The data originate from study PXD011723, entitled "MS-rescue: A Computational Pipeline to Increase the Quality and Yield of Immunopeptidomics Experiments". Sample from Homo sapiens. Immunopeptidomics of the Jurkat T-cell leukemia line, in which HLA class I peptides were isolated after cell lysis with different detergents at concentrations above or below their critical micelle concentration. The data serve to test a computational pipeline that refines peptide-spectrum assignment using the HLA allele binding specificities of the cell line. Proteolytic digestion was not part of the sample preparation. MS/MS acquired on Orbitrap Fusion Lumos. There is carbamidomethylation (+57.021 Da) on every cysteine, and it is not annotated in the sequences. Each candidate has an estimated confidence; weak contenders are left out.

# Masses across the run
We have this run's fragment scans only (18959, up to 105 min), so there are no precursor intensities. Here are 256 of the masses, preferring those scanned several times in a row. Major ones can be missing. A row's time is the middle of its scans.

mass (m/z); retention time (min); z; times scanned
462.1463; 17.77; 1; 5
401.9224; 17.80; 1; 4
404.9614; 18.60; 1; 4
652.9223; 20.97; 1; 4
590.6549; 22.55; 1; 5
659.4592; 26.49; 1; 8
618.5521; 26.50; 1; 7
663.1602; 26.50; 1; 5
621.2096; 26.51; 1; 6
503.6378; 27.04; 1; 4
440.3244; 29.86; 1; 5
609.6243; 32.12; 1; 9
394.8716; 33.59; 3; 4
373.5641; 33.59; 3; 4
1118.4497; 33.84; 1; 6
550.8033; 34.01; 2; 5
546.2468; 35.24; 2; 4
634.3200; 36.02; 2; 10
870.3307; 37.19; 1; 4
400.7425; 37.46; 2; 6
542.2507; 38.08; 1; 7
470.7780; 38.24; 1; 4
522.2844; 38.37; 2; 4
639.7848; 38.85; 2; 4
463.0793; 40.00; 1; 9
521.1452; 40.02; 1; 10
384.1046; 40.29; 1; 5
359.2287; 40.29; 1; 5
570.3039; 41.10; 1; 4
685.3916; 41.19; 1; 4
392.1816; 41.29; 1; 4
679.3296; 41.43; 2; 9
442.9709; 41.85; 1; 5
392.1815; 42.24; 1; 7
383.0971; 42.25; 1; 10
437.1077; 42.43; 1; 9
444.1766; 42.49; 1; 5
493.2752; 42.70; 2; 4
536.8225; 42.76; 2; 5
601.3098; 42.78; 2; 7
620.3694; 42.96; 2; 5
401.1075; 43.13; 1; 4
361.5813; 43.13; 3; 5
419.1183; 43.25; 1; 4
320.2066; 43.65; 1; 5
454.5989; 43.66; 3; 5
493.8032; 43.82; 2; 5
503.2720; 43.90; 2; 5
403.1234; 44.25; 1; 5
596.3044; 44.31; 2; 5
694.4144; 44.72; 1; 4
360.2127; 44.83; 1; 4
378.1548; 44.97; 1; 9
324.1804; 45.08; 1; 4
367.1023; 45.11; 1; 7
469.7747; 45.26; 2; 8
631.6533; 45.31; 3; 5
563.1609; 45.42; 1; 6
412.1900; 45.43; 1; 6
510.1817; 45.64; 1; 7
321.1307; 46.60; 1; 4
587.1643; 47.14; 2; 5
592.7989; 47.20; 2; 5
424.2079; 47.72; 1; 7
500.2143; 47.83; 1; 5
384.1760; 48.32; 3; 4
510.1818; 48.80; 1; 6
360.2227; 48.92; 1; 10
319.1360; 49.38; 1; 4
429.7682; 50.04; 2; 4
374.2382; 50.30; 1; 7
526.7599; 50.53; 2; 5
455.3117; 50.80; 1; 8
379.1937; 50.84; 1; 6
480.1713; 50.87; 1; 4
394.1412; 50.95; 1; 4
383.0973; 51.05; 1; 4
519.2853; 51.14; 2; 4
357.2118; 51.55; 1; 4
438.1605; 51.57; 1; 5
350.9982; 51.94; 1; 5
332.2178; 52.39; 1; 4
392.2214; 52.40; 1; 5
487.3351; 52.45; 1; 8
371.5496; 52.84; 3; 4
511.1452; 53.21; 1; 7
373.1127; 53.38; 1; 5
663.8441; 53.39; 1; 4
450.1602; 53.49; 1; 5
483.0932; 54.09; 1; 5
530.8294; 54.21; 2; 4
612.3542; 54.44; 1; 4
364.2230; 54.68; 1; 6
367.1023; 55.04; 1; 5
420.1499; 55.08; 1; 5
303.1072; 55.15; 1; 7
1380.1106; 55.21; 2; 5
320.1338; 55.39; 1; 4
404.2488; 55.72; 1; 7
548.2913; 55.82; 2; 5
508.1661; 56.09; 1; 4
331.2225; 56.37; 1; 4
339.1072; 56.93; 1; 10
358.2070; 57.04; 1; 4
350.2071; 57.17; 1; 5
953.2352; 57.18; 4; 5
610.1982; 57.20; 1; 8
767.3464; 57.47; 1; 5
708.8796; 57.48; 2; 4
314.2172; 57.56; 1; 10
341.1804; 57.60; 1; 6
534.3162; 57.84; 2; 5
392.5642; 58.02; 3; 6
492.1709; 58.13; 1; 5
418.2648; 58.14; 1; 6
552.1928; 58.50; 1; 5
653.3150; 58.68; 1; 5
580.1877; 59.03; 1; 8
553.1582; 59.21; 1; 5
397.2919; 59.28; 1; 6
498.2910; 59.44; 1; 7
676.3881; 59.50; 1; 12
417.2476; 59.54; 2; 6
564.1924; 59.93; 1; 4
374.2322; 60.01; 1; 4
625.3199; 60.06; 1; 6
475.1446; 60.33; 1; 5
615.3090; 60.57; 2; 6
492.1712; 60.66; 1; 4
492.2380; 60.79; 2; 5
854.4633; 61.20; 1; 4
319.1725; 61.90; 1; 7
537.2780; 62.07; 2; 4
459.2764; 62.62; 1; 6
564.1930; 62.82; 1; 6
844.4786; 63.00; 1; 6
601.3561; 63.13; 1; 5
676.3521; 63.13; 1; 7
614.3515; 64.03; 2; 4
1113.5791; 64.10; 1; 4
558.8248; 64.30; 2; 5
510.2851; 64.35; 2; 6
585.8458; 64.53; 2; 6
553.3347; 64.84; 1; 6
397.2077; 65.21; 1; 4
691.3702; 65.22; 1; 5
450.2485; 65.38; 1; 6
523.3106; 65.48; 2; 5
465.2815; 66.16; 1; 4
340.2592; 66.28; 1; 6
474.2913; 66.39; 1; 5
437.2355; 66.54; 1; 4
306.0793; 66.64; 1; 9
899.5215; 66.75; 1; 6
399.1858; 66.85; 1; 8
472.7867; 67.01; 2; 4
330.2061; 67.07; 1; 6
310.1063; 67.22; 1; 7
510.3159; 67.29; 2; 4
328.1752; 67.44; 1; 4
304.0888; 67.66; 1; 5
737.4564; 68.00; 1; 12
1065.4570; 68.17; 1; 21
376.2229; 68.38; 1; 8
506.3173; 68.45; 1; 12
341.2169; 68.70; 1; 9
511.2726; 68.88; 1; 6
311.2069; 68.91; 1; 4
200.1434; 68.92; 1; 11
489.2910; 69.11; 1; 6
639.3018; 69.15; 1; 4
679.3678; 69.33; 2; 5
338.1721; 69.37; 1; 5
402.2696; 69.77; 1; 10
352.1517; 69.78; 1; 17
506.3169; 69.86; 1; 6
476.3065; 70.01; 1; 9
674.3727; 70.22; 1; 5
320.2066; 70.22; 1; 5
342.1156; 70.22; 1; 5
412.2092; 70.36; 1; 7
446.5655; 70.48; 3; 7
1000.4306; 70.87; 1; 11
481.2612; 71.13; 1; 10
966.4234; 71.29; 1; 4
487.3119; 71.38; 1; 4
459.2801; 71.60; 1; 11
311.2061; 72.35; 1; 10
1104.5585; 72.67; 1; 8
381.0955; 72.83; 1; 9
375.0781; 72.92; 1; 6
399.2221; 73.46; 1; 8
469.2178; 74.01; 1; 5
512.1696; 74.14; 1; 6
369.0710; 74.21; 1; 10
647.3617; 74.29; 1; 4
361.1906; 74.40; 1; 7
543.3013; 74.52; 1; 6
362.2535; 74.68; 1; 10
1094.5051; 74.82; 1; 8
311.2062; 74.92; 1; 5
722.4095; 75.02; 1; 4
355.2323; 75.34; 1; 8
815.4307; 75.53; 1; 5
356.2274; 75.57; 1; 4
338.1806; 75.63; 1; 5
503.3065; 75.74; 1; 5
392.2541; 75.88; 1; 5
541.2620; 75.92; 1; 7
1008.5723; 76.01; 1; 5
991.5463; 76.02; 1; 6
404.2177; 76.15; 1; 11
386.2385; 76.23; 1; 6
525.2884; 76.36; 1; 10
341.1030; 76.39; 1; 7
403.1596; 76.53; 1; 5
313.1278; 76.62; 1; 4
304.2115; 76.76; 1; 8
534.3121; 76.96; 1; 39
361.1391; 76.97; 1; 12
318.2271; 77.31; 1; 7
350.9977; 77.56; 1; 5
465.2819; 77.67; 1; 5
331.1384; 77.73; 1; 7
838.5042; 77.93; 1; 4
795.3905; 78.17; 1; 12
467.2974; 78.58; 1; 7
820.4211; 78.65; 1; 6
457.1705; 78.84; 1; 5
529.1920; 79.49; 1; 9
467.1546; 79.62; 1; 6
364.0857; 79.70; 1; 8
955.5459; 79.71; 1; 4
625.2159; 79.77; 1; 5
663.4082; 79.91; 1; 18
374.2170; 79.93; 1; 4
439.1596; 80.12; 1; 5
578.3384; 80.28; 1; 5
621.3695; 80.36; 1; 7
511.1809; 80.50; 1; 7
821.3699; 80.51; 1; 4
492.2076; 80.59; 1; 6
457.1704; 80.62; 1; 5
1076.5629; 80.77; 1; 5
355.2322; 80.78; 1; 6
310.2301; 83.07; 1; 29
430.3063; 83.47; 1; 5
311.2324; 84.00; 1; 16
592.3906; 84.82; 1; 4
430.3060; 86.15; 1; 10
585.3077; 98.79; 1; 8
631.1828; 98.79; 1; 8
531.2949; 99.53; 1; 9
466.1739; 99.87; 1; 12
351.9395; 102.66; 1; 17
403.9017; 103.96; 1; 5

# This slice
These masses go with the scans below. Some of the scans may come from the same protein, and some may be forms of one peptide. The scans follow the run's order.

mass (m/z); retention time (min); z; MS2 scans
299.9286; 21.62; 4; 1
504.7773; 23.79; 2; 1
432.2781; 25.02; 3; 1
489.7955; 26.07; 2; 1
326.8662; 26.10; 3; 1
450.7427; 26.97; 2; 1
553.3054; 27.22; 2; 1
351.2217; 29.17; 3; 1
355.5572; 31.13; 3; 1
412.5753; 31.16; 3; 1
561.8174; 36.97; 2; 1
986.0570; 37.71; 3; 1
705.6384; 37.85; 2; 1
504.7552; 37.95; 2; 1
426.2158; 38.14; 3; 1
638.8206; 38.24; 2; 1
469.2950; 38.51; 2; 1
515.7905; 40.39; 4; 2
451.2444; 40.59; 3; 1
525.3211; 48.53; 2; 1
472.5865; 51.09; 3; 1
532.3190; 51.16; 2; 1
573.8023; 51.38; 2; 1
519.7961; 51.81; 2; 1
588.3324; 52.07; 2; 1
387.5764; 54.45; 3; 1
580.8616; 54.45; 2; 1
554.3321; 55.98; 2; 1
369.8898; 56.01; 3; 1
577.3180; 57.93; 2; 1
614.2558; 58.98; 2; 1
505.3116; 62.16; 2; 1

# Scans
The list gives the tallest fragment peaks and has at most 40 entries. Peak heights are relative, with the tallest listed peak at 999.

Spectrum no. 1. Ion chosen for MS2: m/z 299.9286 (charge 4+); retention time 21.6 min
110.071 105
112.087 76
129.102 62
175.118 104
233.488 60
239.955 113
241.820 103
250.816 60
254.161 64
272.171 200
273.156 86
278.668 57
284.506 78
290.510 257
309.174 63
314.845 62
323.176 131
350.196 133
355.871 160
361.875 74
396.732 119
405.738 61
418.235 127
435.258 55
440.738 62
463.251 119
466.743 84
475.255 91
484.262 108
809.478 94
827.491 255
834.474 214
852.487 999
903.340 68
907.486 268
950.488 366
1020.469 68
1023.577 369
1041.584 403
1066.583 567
Peak assignments: nothing assigned
Assignment: none found

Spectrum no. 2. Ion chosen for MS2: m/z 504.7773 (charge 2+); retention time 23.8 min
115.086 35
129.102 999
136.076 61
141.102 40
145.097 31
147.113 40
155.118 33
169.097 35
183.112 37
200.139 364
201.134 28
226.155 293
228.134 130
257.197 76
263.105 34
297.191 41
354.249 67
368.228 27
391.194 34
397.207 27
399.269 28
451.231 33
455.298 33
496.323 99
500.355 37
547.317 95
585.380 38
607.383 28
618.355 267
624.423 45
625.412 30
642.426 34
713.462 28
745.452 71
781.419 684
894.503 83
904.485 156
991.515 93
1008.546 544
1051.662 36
Peak assignments:
147.11: y(1)
547.32: y(5)
618.36: y(6)
781.42: y(7)
894.50: y(8)
228.13: b(2)
391.19: b(3)
129.10: y(1)-H2O
200.14: a(2)
1008.55: prec
136.08: Y immonium
Assignment: NLYAGKNTK - 99%

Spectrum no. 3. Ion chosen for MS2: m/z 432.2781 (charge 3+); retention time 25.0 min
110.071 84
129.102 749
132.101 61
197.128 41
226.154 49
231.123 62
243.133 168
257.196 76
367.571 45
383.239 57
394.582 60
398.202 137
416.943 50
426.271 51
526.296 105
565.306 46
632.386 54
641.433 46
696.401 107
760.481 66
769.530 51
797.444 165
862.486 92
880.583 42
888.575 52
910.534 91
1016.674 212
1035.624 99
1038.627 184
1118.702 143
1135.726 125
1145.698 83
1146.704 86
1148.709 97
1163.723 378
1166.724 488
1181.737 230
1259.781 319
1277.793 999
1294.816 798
Peak assignments:
132.10: y(1)
398.20: y(3)
526.30: y(4)
696.40: y(6)
797.44: y(7)
910.53: y(8)
1038.63: y(9)
1166.72: y(10)
257.20: b(2)
129.10: b(2)^2+
769.53: b(7)
1163.72: b(10)
243.13: y(2)-H2O
1148.71: y(10)-H2O
1016.67: b(9)-H2O
1146.70: b(10)-NH3
1135.73: a(10)
426.27: prec-H2O^3+
1294.82: prec
110.07: H immonium
Assignment: KKKLTGIKHEL - 99%

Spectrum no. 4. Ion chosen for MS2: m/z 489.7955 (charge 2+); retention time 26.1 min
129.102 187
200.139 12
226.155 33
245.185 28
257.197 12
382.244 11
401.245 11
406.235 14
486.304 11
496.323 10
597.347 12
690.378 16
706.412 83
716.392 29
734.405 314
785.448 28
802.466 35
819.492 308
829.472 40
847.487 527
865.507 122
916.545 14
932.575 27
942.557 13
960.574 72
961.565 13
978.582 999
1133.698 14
Peak assignments:
245.19: y(2)
382.24: y(3)
597.35: b(6)
734.41: b(7)
847.49: b(8)
716.39: b(7)-H2O
829.47: b(8)-H2O
706.41: a(7)
819.49: a(8)
978.58: prec
Assignment: GPRKGTHLL - 90%

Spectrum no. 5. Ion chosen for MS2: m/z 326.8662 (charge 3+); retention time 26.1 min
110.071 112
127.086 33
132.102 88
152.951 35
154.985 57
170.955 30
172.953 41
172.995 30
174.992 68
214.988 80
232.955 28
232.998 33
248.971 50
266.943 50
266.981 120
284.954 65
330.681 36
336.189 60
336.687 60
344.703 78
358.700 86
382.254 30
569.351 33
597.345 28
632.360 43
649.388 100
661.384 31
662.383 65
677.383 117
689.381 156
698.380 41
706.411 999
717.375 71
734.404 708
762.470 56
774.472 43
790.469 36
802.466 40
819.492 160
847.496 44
The same neutral mass as scan 4, at another charge and at about the same time. Recurring here: scan 4's b(6), b(7) and b(8).
Peak assignments:
132.10: y(1)
597.35: b(6)
734.40: b(7)
847.50: b(8)
717.38: b(7)-NH3
358.70: b(7)-H2O^2+
127.09: a(2)
569.35: a(6)
706.41: a(7)
819.49: a(8)
382.25: int(PRK)
677.38: int(PRKGTH)
110.07: H immonium
Assignment: GPRKGTHLL - 90%

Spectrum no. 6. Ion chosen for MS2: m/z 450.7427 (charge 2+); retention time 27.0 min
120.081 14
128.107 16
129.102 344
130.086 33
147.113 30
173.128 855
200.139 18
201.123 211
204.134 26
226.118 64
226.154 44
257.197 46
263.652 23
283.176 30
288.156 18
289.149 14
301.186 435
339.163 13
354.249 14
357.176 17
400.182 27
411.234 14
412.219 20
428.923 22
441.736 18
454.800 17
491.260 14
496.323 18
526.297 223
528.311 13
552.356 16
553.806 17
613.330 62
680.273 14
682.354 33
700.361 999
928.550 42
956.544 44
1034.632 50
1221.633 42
Peak assignments:
147.11: y(1)
204.13: y(2)
301.19: y(3)
526.30: y(5)
263.65: y(5)^2+
613.33: y(6)
700.36: y(7)
201.12: b(2)
288.16: b(3)
129.10: y(1)-H2O
130.09: y(1)-NH3
283.18: y(3)-H2O
411.23: y(4)-H2O
412.22: y(4)-NH3
682.35: y(7)-H2O
357.18: b(4)-H2O
173.13: a(2)
441.74: prec-H2O^2+
226.12: int(PQ)
400.18: int(SSPQ)
Assignment: SISSPQPGK - 99%

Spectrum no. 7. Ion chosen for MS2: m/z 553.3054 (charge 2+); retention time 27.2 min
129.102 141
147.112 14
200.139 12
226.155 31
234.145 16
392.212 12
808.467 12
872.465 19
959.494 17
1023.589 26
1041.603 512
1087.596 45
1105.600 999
Peak assignments:
147.11: y(1)
234.15: y(2)
872.47: b(8)
959.49: b(9)
129.10: y(1)-H2O
392.21: b(7)-H2O^2+
808.47: b(8)-CH4SO
1105.60: prec
Assignment: RILSPSM(+15.99)ASK - 60% / KAFYKSFSK - 20%

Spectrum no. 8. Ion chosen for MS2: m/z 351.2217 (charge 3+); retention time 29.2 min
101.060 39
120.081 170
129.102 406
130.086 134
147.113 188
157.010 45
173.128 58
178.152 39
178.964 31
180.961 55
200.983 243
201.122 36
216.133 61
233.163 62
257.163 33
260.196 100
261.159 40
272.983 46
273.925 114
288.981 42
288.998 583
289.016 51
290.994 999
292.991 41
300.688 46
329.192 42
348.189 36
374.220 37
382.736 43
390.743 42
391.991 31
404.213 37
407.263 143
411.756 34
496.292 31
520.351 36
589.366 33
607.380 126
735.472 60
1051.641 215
Peak assignments:
147.11: y(1)
260.20: y(2)
407.26: y(3)
520.35: y(4)
607.38: y(5)
735.47: y(6)
411.76: y(7)^2+
129.10: y(1)-H2O
130.09: y(1)-NH3
589.37: y(5)-H2O
1051.64: prec
348.19: int(SIF)
404.21: int(TSKS)
120.08: F immonium
Assignment: KTSKSIFLK - 99%

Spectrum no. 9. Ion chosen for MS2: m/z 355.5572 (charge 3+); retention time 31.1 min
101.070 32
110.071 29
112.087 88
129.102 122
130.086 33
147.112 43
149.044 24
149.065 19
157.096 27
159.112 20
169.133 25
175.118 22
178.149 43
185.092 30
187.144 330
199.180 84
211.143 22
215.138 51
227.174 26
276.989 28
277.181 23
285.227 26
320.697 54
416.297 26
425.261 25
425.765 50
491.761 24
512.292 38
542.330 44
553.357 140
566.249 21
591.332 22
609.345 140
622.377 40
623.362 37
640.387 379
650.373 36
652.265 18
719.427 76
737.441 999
Peak assignments:
147.11: y(1)
416.30: y(3)
553.36: y(4)
277.18: y(4)^2+
640.39: y(5)
320.70: y(5)^2+
737.44: y(6)
425.77: y(7)^2+
215.14: b(2)
129.10: y(1)-H2O
130.09: y(1)-NH3
622.38: y(5)-H2O
623.36: y(5)-NH3
719.43: y(6)-H2O
187.14: a(2)
157.10: int(PS-CO)
185.09: int(PS)
199.18: int(LL-CO)
211.14: int(LP)
227.17: int(LL)
591.33: int(PSHRL)
110.07: H immonium
112.09: R-NH3 immonium
Assignment: TLLPSHRLK - 99%

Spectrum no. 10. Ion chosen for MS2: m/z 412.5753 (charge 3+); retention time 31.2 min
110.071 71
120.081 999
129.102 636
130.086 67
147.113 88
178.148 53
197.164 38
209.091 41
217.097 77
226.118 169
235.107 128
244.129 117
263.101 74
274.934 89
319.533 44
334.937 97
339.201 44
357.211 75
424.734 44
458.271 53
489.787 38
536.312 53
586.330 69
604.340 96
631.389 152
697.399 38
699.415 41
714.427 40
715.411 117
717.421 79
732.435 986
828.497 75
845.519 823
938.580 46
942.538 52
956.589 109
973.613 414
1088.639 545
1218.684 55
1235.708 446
Peak assignments:
147.11: y(1)
631.39: y(5)
732.44: y(6)
845.52: y(7)
973.61: y(8)
1088.64: y(9)
263.10: b(2)
424.73: b(7)^2+
129.10: y(1)-H2O
130.09: y(1)-NH3
714.43: y(6)-H2O
715.41: y(6)-NH3
828.50: y(7)-NH3
956.59: y(8)-NH3
536.31: y(9)-NH3^2+
244.13: b(4)-NH3^2+
235.11: a(2)
1235.71: prec
357.21: int(DKI)
458.27: int(ITSR)
120.08: F immonium
Assignment: FDKITSRIQK - 99%

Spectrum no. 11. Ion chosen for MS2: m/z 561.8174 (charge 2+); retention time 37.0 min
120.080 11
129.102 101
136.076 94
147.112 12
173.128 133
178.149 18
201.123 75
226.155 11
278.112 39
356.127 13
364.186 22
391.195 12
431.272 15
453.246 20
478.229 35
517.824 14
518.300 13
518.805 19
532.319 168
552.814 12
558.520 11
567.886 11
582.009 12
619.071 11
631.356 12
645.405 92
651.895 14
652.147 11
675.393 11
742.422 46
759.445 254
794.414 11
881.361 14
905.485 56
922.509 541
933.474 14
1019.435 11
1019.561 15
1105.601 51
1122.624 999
Peak assignments:
532.32: y(4)
645.41: y(5)
759.45: y(6)
922.51: y(7)
518.30: y(8)^2+
201.12: b(2)
364.19: b(3)
478.23: b(4)
742.42: y(6)-NH3
905.49: y(7)-NH3
453.25: y(7)-NH3^2+
173.13: a(2)
552.81: prec-H2O^2+
1122.62: prec
278.11: int(YN)
391.20: int(IYN)
136.08: Y immonium
Assignment: SIYNLKTRE-(-0.98) - 99%

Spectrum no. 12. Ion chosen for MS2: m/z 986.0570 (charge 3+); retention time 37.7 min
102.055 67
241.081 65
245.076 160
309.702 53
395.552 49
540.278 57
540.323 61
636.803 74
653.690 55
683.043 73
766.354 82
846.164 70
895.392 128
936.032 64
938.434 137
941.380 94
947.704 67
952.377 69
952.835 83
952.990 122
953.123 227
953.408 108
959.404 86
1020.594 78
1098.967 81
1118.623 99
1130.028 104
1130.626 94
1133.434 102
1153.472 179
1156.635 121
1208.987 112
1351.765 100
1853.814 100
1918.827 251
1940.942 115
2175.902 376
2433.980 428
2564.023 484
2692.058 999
Peak assignments: nothing assigned
Assignment: unidentified

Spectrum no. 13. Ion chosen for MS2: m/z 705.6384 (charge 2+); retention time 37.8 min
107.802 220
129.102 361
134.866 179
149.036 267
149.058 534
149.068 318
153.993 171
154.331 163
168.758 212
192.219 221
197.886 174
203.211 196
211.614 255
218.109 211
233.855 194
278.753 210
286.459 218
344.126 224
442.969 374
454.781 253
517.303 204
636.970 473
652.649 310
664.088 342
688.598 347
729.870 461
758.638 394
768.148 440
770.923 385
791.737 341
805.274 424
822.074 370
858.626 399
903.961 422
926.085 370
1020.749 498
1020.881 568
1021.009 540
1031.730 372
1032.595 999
Peak assignments: nothing assigned
Assignment: no reliable match

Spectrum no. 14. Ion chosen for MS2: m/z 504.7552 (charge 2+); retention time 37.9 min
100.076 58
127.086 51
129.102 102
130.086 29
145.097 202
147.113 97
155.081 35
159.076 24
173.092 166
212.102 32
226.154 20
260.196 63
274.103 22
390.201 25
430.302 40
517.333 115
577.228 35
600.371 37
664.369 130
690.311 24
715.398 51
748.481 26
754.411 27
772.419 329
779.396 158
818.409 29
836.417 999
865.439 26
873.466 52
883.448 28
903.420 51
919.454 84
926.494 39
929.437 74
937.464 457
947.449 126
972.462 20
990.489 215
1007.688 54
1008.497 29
Peak assignments:
147.11: y(1)
260.20: y(2)
430.30: y(4)
517.33: y(5)
664.37: y(6)
779.40: y(7)
390.20: y(7)^2+
836.42: y(8)
937.46: y(9)
173.09: b(2)
129.10: y(1)-H2O
130.09: y(1)-NH3
600.37: y(6)-CH4SO
715.40: y(7)-CH4SO
772.42: y(8)-CH4SO
818.41: y(8)-H2O
873.47: y(9)-CH4SO
919.45: y(9)-H2O
155.08: b(2)-H2O
212.10: b(3)-H2O
145.10: a(2)
1008.50: prec
159.08: int(TG)
274.10: int(TGD)
Assignment: ATGDM(+15.99)SGLLK - 99%

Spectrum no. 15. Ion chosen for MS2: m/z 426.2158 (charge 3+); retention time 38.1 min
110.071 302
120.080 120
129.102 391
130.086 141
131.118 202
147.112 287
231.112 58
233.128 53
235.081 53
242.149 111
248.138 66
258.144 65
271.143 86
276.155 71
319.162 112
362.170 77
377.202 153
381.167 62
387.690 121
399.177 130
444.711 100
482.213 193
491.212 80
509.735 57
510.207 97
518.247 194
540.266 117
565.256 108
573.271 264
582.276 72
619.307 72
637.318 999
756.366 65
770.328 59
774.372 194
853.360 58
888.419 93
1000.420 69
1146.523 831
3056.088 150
Peak assignments:
147.11: y(1)
276.16: y(2)
377.20: y(3)
540.27: y(4)
637.32: y(5)
319.16: y(5)^2+
774.37: y(6)
387.69: y(6)^2+
888.42: y(7)
444.71: y(7)^2+
518.25: y(8)^2+
582.28: y(9)^2+
242.15: b(2)
129.10: y(1)-H2O
130.09: y(1)-NH3
258.14: y(2)-H2O
619.31: y(5)-H2O
756.37: y(6)-H2O
509.74: y(8)-NH3^2+
1146.52: y(9)-NH3
573.27: y(9)-H2O^2+
362.17: int(PYT)
399.18: int(FNH)
491.21: int(PYTE)
110.07: H immonium
120.08: F immonium
Assignment: IQFNHPYTEK - 99%

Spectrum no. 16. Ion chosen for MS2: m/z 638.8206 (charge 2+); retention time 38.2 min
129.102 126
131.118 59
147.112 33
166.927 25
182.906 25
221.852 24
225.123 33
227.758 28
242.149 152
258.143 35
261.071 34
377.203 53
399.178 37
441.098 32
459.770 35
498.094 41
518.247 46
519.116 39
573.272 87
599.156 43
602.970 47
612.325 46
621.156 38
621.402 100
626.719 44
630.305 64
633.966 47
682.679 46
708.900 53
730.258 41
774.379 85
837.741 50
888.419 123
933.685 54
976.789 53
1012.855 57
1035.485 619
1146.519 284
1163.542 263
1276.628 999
The same neutral mass as scan 15, at another charge and at about the same time. Recurring here: that scan's b(2), y(1), y(3), y(6), y(7) and y(8)^2+.
Peak assignments:
147.11: y(1)
377.20: y(3)
774.38: y(6)
888.42: y(7)
1035.49: y(8)
518.25: y(8)^2+
1163.54: y(9)
242.15: b(2)
129.10: y(1)-H2O
258.14: y(2)-H2O
1146.52: y(9)-NH3
573.27: y(9)-H2O^2+
225.12: b(2)-NH3
630.31: prec-NH3^2+
1276.63: prec
399.18: int(FNH)
Assignment: IQFNHPYTEK - 99%

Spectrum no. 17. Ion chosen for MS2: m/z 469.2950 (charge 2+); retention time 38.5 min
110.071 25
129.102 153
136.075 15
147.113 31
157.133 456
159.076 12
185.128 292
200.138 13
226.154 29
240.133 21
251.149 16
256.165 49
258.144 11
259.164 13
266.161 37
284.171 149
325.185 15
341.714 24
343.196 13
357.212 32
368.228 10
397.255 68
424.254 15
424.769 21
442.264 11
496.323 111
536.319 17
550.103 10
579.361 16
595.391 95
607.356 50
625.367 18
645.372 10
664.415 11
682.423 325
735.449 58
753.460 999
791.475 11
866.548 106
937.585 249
Peak assignments:
147.11: y(1)
284.17: y(2)
397.26: y(3)
496.32: y(4)
595.39: y(5)
682.42: y(6)
341.71: y(6)^2+
753.46: y(7)
866.55: y(8)
185.13: b(2)
256.17: b(3)
343.20: b(4)
442.26: b(5)
791.48: b(8)
129.10: y(1)-H2O
266.16: y(2)-H2O
664.42: y(6)-H2O
735.45: y(7)-H2O
368.23: y(7)-H2O^2+
424.77: y(8)-H2O^2+
325.19: b(4)-H2O
424.25: b(5)-H2O
157.13: a(2)
937.59: prec
159.08: int(AS)
240.13: int(ASV-H2O)
251.15: int(IH)
258.14: int(ASV)
357.21: int(ASVV)
110.07: H immonium
Assignment: ALASVVIHK - 99%

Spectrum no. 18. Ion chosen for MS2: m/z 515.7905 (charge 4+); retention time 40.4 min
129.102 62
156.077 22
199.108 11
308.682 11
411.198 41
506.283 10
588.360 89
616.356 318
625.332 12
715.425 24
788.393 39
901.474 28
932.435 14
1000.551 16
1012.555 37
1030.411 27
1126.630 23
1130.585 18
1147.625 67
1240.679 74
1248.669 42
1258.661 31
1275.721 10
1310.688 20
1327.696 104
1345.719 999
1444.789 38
Peak assignments: nothing assigned
Assignment: no confident match

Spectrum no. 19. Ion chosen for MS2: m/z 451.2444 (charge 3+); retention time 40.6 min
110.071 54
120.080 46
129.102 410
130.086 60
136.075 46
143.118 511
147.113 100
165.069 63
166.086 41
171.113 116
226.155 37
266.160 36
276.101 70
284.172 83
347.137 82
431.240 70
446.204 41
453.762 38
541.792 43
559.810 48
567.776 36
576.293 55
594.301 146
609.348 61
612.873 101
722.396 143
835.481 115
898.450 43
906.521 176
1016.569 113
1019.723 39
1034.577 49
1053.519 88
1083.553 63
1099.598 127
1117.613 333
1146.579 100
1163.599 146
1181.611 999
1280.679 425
Peak assignments:
147.11: y(1)
284.17: y(2)
431.24: y(3)
594.30: y(4)
722.40: y(5)
835.48: y(6)
906.52: y(7)
453.76: y(7)^2+
1034.58: y(8)
1181.61: y(9)
1280.68: y(10)
171.11: b(2)
446.20: b(4)
129.10: y(1)-H2O
130.09: y(1)-NH3
266.16: y(2)-H2O
576.29: y(4)-H2O
1117.61: y(9)-CH4SO
143.12: a(2)
276.10: int(M(+15.99)Q)
347.14: int(M(+15.99)QA)
110.07: H immonium
120.08: F immonium
136.08: Y immonium
Assignment: AVM(+15.99)QALKYFHK - 99%

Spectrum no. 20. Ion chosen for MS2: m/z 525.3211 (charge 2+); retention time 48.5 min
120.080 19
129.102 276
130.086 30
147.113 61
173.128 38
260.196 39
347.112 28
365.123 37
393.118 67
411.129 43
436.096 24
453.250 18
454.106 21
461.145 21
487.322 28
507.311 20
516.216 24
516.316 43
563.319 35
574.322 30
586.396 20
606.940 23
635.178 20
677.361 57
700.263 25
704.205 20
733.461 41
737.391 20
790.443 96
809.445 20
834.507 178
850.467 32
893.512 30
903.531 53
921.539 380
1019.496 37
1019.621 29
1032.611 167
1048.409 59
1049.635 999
Peak assignments:
147.11: y(1)
260.20: y(2)
487.32: y(4)
586.40: y(5)
733.46: y(6)
834.51: y(7)
921.54: y(8)
563.32: b(5)
677.36: b(6)
790.44: b(7)
903.53: b(8)
129.10: y(1)-H2O
130.09: y(1)-NH3
516.32: prec-H2O^2+
1049.64: prec
120.08: F immonium
Assignment: KSTFVNILK - 99%

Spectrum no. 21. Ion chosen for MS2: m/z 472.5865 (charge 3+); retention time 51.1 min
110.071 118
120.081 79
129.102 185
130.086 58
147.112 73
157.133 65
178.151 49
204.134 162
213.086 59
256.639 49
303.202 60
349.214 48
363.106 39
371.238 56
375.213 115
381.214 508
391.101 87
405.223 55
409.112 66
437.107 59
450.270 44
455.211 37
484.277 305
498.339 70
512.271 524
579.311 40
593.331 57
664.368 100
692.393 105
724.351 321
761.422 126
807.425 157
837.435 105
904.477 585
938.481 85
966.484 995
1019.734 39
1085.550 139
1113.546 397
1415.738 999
Peak assignments:
147.11: y(1)
204.13: y(2)
303.20: y(3)
450.27: y(4)
579.31: y(5)
692.39: y(6)
807.43: y(7)
904.48: y(8)
375.21: b(3)
512.27: b(4)
256.64: b(4)^2+
724.35: b(6)
837.44: b(7)
966.48: b(8)
1113.55: b(9)
129.10: y(1)-H2O
130.09: y(1)-NH3
484.28: a(4)
938.48: a(8)
1085.55: a(9)
1415.74: prec
213.09: int(PD)
455.21: int(PDLE)
110.07: H immonium
120.08: F immonium
Assignment: RAFHPDLEFVGK - 99%

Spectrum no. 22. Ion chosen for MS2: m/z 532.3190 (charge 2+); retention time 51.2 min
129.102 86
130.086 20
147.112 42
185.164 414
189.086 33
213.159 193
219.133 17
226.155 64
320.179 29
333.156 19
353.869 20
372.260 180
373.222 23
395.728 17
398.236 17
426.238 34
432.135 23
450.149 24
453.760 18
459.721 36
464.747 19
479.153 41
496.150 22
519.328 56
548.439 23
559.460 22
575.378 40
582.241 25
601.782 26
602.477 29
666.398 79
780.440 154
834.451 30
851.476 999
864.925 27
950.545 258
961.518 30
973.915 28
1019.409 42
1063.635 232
Peak assignments:
147.11: y(1)
372.26: y(3)
519.33: y(4)
666.40: y(5)
780.44: y(6)
851.48: y(7)
426.24: y(7)^2+
950.55: y(8)
213.16: b(2)
398.24: b(4)
129.10: y(1)-H2O
130.09: y(1)-NH3
834.45: y(7)-NH3
185.16: a(2)
226.16: int(PK)
333.16: int(ANF)
373.22: int(FPK)
Assignment: LVANFFPKK - 99%

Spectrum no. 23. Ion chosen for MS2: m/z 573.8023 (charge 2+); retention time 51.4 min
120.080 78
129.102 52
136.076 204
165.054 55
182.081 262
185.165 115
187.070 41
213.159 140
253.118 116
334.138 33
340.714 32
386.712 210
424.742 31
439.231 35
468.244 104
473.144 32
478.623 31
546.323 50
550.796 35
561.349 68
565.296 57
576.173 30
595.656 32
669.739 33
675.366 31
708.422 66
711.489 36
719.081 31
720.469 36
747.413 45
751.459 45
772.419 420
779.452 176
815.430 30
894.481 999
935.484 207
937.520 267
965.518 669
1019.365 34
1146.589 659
Peak assignments:
182.08: y(1)
253.12: y(2)
561.35: b(4)
708.42: b(5)
779.45: b(6)
894.48: b(7)
965.52: b(8)
439.23: b(7)-NH3^2+
751.46: a(6)
937.52: a(8)
1146.59: prec
187.07: int(AD)
334.14: int(FAD)
120.08: F immonium
136.08: Y immonium
Assignment: KRYIFADAY - 99%

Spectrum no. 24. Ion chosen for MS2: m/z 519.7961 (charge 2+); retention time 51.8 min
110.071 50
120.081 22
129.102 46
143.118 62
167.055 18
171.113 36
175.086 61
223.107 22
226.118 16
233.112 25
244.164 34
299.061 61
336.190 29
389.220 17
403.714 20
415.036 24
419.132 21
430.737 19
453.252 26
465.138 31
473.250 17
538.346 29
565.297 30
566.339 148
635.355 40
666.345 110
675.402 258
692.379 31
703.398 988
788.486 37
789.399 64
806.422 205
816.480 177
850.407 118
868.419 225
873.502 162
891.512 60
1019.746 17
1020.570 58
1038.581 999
Peak assignments:
223.11: y(2)
336.19: y(3)
473.25: y(4)
453.25: b(4)
566.34: b(5)
703.40: b(6)
816.48: b(7)
873.50: b(8)
538.35: a(5)
675.40: a(6)
788.49: a(7)
1038.58: prec
110.07: H immonium
120.08: F immonium
Assignment: RPAQLHIGF - 99%

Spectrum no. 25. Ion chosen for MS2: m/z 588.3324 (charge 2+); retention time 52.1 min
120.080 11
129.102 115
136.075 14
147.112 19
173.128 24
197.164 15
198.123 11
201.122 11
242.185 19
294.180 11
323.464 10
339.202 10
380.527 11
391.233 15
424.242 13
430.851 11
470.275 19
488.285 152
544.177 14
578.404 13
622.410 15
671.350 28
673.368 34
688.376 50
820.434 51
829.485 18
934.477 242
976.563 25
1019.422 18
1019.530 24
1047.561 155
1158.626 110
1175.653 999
Peak assignments:
147.11: y(1)
294.18: y(2)
391.23: y(3)
488.29: y(4)
673.37: y(6)
820.43: y(7)
934.48: y(8)
1047.56: y(9)
242.19: b(2)
688.38: b(6)
129.10: y(1)-H2O
470.28: y(4)-H2O
339.20: b(3)-NH3
671.35: b(6)-NH3
1175.65: prec
120.08: F immonium
Assignment: KLNFANPPFK - 99%

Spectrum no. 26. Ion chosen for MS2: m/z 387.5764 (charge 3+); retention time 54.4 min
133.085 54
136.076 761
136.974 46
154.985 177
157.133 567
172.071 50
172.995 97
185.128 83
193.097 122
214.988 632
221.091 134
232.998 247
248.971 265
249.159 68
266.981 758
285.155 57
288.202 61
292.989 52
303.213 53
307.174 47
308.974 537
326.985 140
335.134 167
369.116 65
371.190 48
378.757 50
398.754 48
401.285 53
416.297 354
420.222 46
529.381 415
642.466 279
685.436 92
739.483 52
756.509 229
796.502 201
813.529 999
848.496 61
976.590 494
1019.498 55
Peak assignments:
303.21: y(2)
416.30: y(3)
529.38: y(4)
642.47: y(5)
756.51: y(6)
378.76: y(6)^2+
813.53: y(7)
976.59: y(8)
185.13: b(2)
739.48: y(6)-NH3
796.50: y(7)-NH3
398.75: y(7)-NH3^2+
157.13: a(2)
172.07: int(GN)
193.10: int(YG-CO)
221.09: int(YG)
285.16: int(GNL)
335.13: int(YGN)
136.08: Y immonium
Assignment: ALYGNLILRK - 99%

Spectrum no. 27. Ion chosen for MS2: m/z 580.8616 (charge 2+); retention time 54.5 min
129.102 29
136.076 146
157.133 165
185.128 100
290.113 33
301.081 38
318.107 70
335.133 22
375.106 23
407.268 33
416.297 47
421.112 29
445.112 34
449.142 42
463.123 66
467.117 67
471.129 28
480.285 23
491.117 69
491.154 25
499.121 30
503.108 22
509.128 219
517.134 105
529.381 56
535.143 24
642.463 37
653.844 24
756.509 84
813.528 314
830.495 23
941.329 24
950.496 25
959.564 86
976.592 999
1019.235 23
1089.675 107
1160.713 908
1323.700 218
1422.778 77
Same neutral mass as scan 26, at another charge and at about the same time. Shared peaks include scan 26's b(2), y(3), y(4), y(5), y(6), y(7) and y(8).
Peak assignments:
416.30: y(3)
529.38: y(4)
642.46: y(5)
756.51: y(6)
813.53: y(7)
407.27: y(7)^2+
976.59: y(8)
1089.68: y(9)
185.13: b(2)
129.10: y(1)-H2O
959.56: y(8)-NH3
480.29: y(8)-NH3^2+
157.13: a(2)
1160.71: prec
335.13: int(YGN)
136.08: Y immonium
Assignment: ALYGNLILRK - 99%

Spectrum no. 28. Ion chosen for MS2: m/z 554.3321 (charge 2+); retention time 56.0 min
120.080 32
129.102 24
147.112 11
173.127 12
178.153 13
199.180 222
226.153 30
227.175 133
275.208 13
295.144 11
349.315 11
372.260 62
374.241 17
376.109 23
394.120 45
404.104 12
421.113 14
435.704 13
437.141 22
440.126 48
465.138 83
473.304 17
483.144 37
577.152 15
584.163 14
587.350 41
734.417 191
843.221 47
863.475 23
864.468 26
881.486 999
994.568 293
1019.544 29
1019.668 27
Peak assignments:
147.11: y(1)
275.21: y(2)
372.26: y(3)
473.30: y(4)
587.35: y(5)
734.42: y(6)
881.49: y(7)
994.57: y(8)
227.18: b(2)
374.24: b(3)
129.10: y(1)-H2O
863.48: y(7)-H2O
199.18: a(2)
226.15: int(PK)
295.14: int(FF)
120.08: F immonium
Assignment: ILFFNTPKK - 99%

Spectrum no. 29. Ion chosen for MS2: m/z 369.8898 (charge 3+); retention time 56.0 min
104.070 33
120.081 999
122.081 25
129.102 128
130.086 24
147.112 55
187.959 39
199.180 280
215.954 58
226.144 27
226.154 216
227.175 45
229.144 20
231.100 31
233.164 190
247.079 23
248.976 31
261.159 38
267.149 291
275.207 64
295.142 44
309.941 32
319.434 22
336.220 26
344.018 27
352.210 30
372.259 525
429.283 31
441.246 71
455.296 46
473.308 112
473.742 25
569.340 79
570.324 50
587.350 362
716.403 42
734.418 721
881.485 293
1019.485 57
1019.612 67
Same neutral mass as scan 28, in a different charge state and at about the same time. Shared peaks include that scan's b(2), y(1), y(2), y(3), y(4), y(5), y(6) and y(7).
Peak assignments:
147.11: y(1)
275.21: y(2)
372.26: y(3)
473.31: y(4)
587.35: y(5)
734.42: y(6)
881.49: y(7)
441.25: y(7)^2+
227.18: b(2)
129.10: y(1)-H2O
130.09: y(1)-NH3
455.30: y(4)-H2O
569.34: y(5)-H2O
570.32: y(5)-NH3
716.40: y(6)-H2O
199.18: a(2)
226.15: int(PK)
233.16: int(LF-CO)
261.16: int(LF)
267.15: int(FF-CO)
295.14: int(FF)
120.08: F immonium
Assignment: ILFFNTPKK - 99%

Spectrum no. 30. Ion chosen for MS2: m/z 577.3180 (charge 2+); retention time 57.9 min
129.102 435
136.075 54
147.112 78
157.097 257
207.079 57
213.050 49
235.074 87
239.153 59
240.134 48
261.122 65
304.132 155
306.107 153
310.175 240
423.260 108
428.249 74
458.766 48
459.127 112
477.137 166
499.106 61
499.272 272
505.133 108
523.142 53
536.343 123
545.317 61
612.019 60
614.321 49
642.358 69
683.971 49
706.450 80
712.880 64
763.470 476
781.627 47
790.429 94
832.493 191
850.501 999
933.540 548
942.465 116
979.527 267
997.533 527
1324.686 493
Peak assignments:
147.11: y(1)
310.18: y(2)
423.26: y(3)
536.34: y(4)
706.45: y(6)
763.47: y(7)
850.50: y(8)
997.53: y(9)
499.27: y(9)^2+
157.10: b(2)
304.13: b(3)
832.49: y(8)-H2O
933.54: y(9)-CH4SO
979.53: y(9)-H2O
240.13: b(3)-CH4SO
129.10: a(2)
545.32: prec-CH4SO^2+
207.08: int(M(+15.99)S-CO)
235.07: int(M(+15.99)S)
136.08: Y immonium
Assignment: GVM(+15.99)SGGILIYK - 99%

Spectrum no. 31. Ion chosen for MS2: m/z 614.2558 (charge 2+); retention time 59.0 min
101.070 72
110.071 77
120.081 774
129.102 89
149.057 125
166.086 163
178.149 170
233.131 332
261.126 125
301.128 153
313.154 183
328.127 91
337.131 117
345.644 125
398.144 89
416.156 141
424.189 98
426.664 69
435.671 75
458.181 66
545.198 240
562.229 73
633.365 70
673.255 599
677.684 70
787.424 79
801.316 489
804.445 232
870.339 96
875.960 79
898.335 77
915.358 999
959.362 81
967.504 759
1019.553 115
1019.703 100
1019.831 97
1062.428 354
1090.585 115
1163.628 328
Peak assignments:
166.09: y(1)
313.15: y(2)
301.13: b(2)
416.16: b(3)
545.20: b(4)
673.26: b(5)
337.13: b(5)^2+
801.32: b(6)
915.36: b(7)
458.18: b(7)^2+
1062.43: b(8)
398.14: b(3)-H2O
328.13: b(5)-H2O^2+
898.34: b(7)-NH3
101.07: Q immonium
110.07: H immonium
120.08: F immonium
Assignment: HYDEQQNFF - 99%

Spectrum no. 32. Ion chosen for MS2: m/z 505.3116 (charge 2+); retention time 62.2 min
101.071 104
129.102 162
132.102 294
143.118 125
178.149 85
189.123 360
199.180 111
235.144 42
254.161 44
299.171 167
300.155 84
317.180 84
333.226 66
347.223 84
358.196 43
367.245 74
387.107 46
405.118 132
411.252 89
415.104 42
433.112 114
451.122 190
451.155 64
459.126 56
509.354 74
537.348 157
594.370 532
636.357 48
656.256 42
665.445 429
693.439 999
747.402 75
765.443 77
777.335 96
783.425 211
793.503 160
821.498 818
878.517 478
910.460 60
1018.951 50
Peak assignments:
132.10: y(1)
189.12: y(2)
317.18: y(3)
254.16: b(2)
367.25: b(3)
537.35: b(5)
594.37: b(6)
693.44: b(7)
347.22: b(7)^2+
821.50: b(8)
411.25: b(8)^2+
878.52: b(9)
299.17: y(3)-H2O
300.16: y(3)-NH3
509.35: a(5)
665.45: a(7)
793.50: a(8)
101.07: Q immonium
Assignment: RPIGIGVQGL - 99%

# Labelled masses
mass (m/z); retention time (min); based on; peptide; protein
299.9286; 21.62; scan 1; no label; -
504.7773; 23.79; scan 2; NLYAGKNTK; CLSPN
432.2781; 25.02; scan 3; KKKLTGIKHEL; CFL1
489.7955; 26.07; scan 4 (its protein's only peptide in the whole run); GPRKGTHLL; SUPT6H (rests on one peptide)
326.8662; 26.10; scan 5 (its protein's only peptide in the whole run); GPRKGTHLL; SUPT6H (rests on one peptide)
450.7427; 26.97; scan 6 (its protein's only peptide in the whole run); SISSPQPGK; DBNL (rests on one peptide)
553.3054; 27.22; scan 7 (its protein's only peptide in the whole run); RILSPSM(+15.99)ASK (uncertain); TACC3, if the peptide is right (rests on one peptide)
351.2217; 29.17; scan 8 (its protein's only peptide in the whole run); KTSKSIFLK; BRCA2 (rests on one peptide)
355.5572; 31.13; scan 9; TLLPSHRLK; ACIN1
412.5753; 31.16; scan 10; FDKITSRIQK; RRM1
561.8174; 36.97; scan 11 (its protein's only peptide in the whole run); SIYNLKTRE-(-0.98); GNB1 (or a close relative) (rests on one peptide)
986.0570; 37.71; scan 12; no label; -
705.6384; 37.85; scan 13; no label; -
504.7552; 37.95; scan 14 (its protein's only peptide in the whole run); ATGDM(+15.99)SGLLK; AAMP (rests on one peptide)
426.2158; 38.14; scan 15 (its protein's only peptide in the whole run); IQFNHPYTEK; KLHDC2 (rests on one peptide)
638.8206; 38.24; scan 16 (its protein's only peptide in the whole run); IQFNHPYTEK; KLHDC2 (rests on one peptide)
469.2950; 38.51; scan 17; ALASVVIHK; FIGNL1
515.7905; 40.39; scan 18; no label; -
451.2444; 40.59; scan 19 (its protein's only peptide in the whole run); AVM(+15.99)QALKYFHK; LSS (rests on one peptide)
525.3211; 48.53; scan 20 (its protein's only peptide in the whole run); KSTFVNILK; DCK (rests on one peptide)
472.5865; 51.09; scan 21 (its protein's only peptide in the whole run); RAFHPDLEFVGK; FADS2 (rests on one peptide)
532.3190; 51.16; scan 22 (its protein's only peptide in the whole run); LVANFFPKK; PSME3 (rests on one peptide)
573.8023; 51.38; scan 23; KRYIFADAY; SORL1
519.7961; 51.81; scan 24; RPAQLHIGF; UBA1
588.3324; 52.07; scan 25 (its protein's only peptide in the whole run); KLNFANPPFK; MAP2K4 (rests on one peptide)
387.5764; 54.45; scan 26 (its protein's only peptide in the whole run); ALYGNLILRK; FUOM (rests on one peptide)
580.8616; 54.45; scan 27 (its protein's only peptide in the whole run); ALYGNLILRK; FUOM (rests on one peptide)
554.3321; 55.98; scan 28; ILFFNTPKK; PSMD8
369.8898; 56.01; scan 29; ILFFNTPKK; PSMD8
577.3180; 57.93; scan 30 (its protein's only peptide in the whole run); GVM(+15.99)SGGILIYK; PTPN4 (rests on one peptide)
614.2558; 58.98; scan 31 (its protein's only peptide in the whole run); HYDEQQNFF; HIF1AN (rests on one peptide)
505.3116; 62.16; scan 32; RPIGIGVQGL; RRM1

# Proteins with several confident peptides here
- Scans 10 and 32: 2 peptides of Ribonucleoside-diphosphate reductase large subunit (RRM1, P23921). These scans cover residues 15-24 and 499-508 of its 792 residues.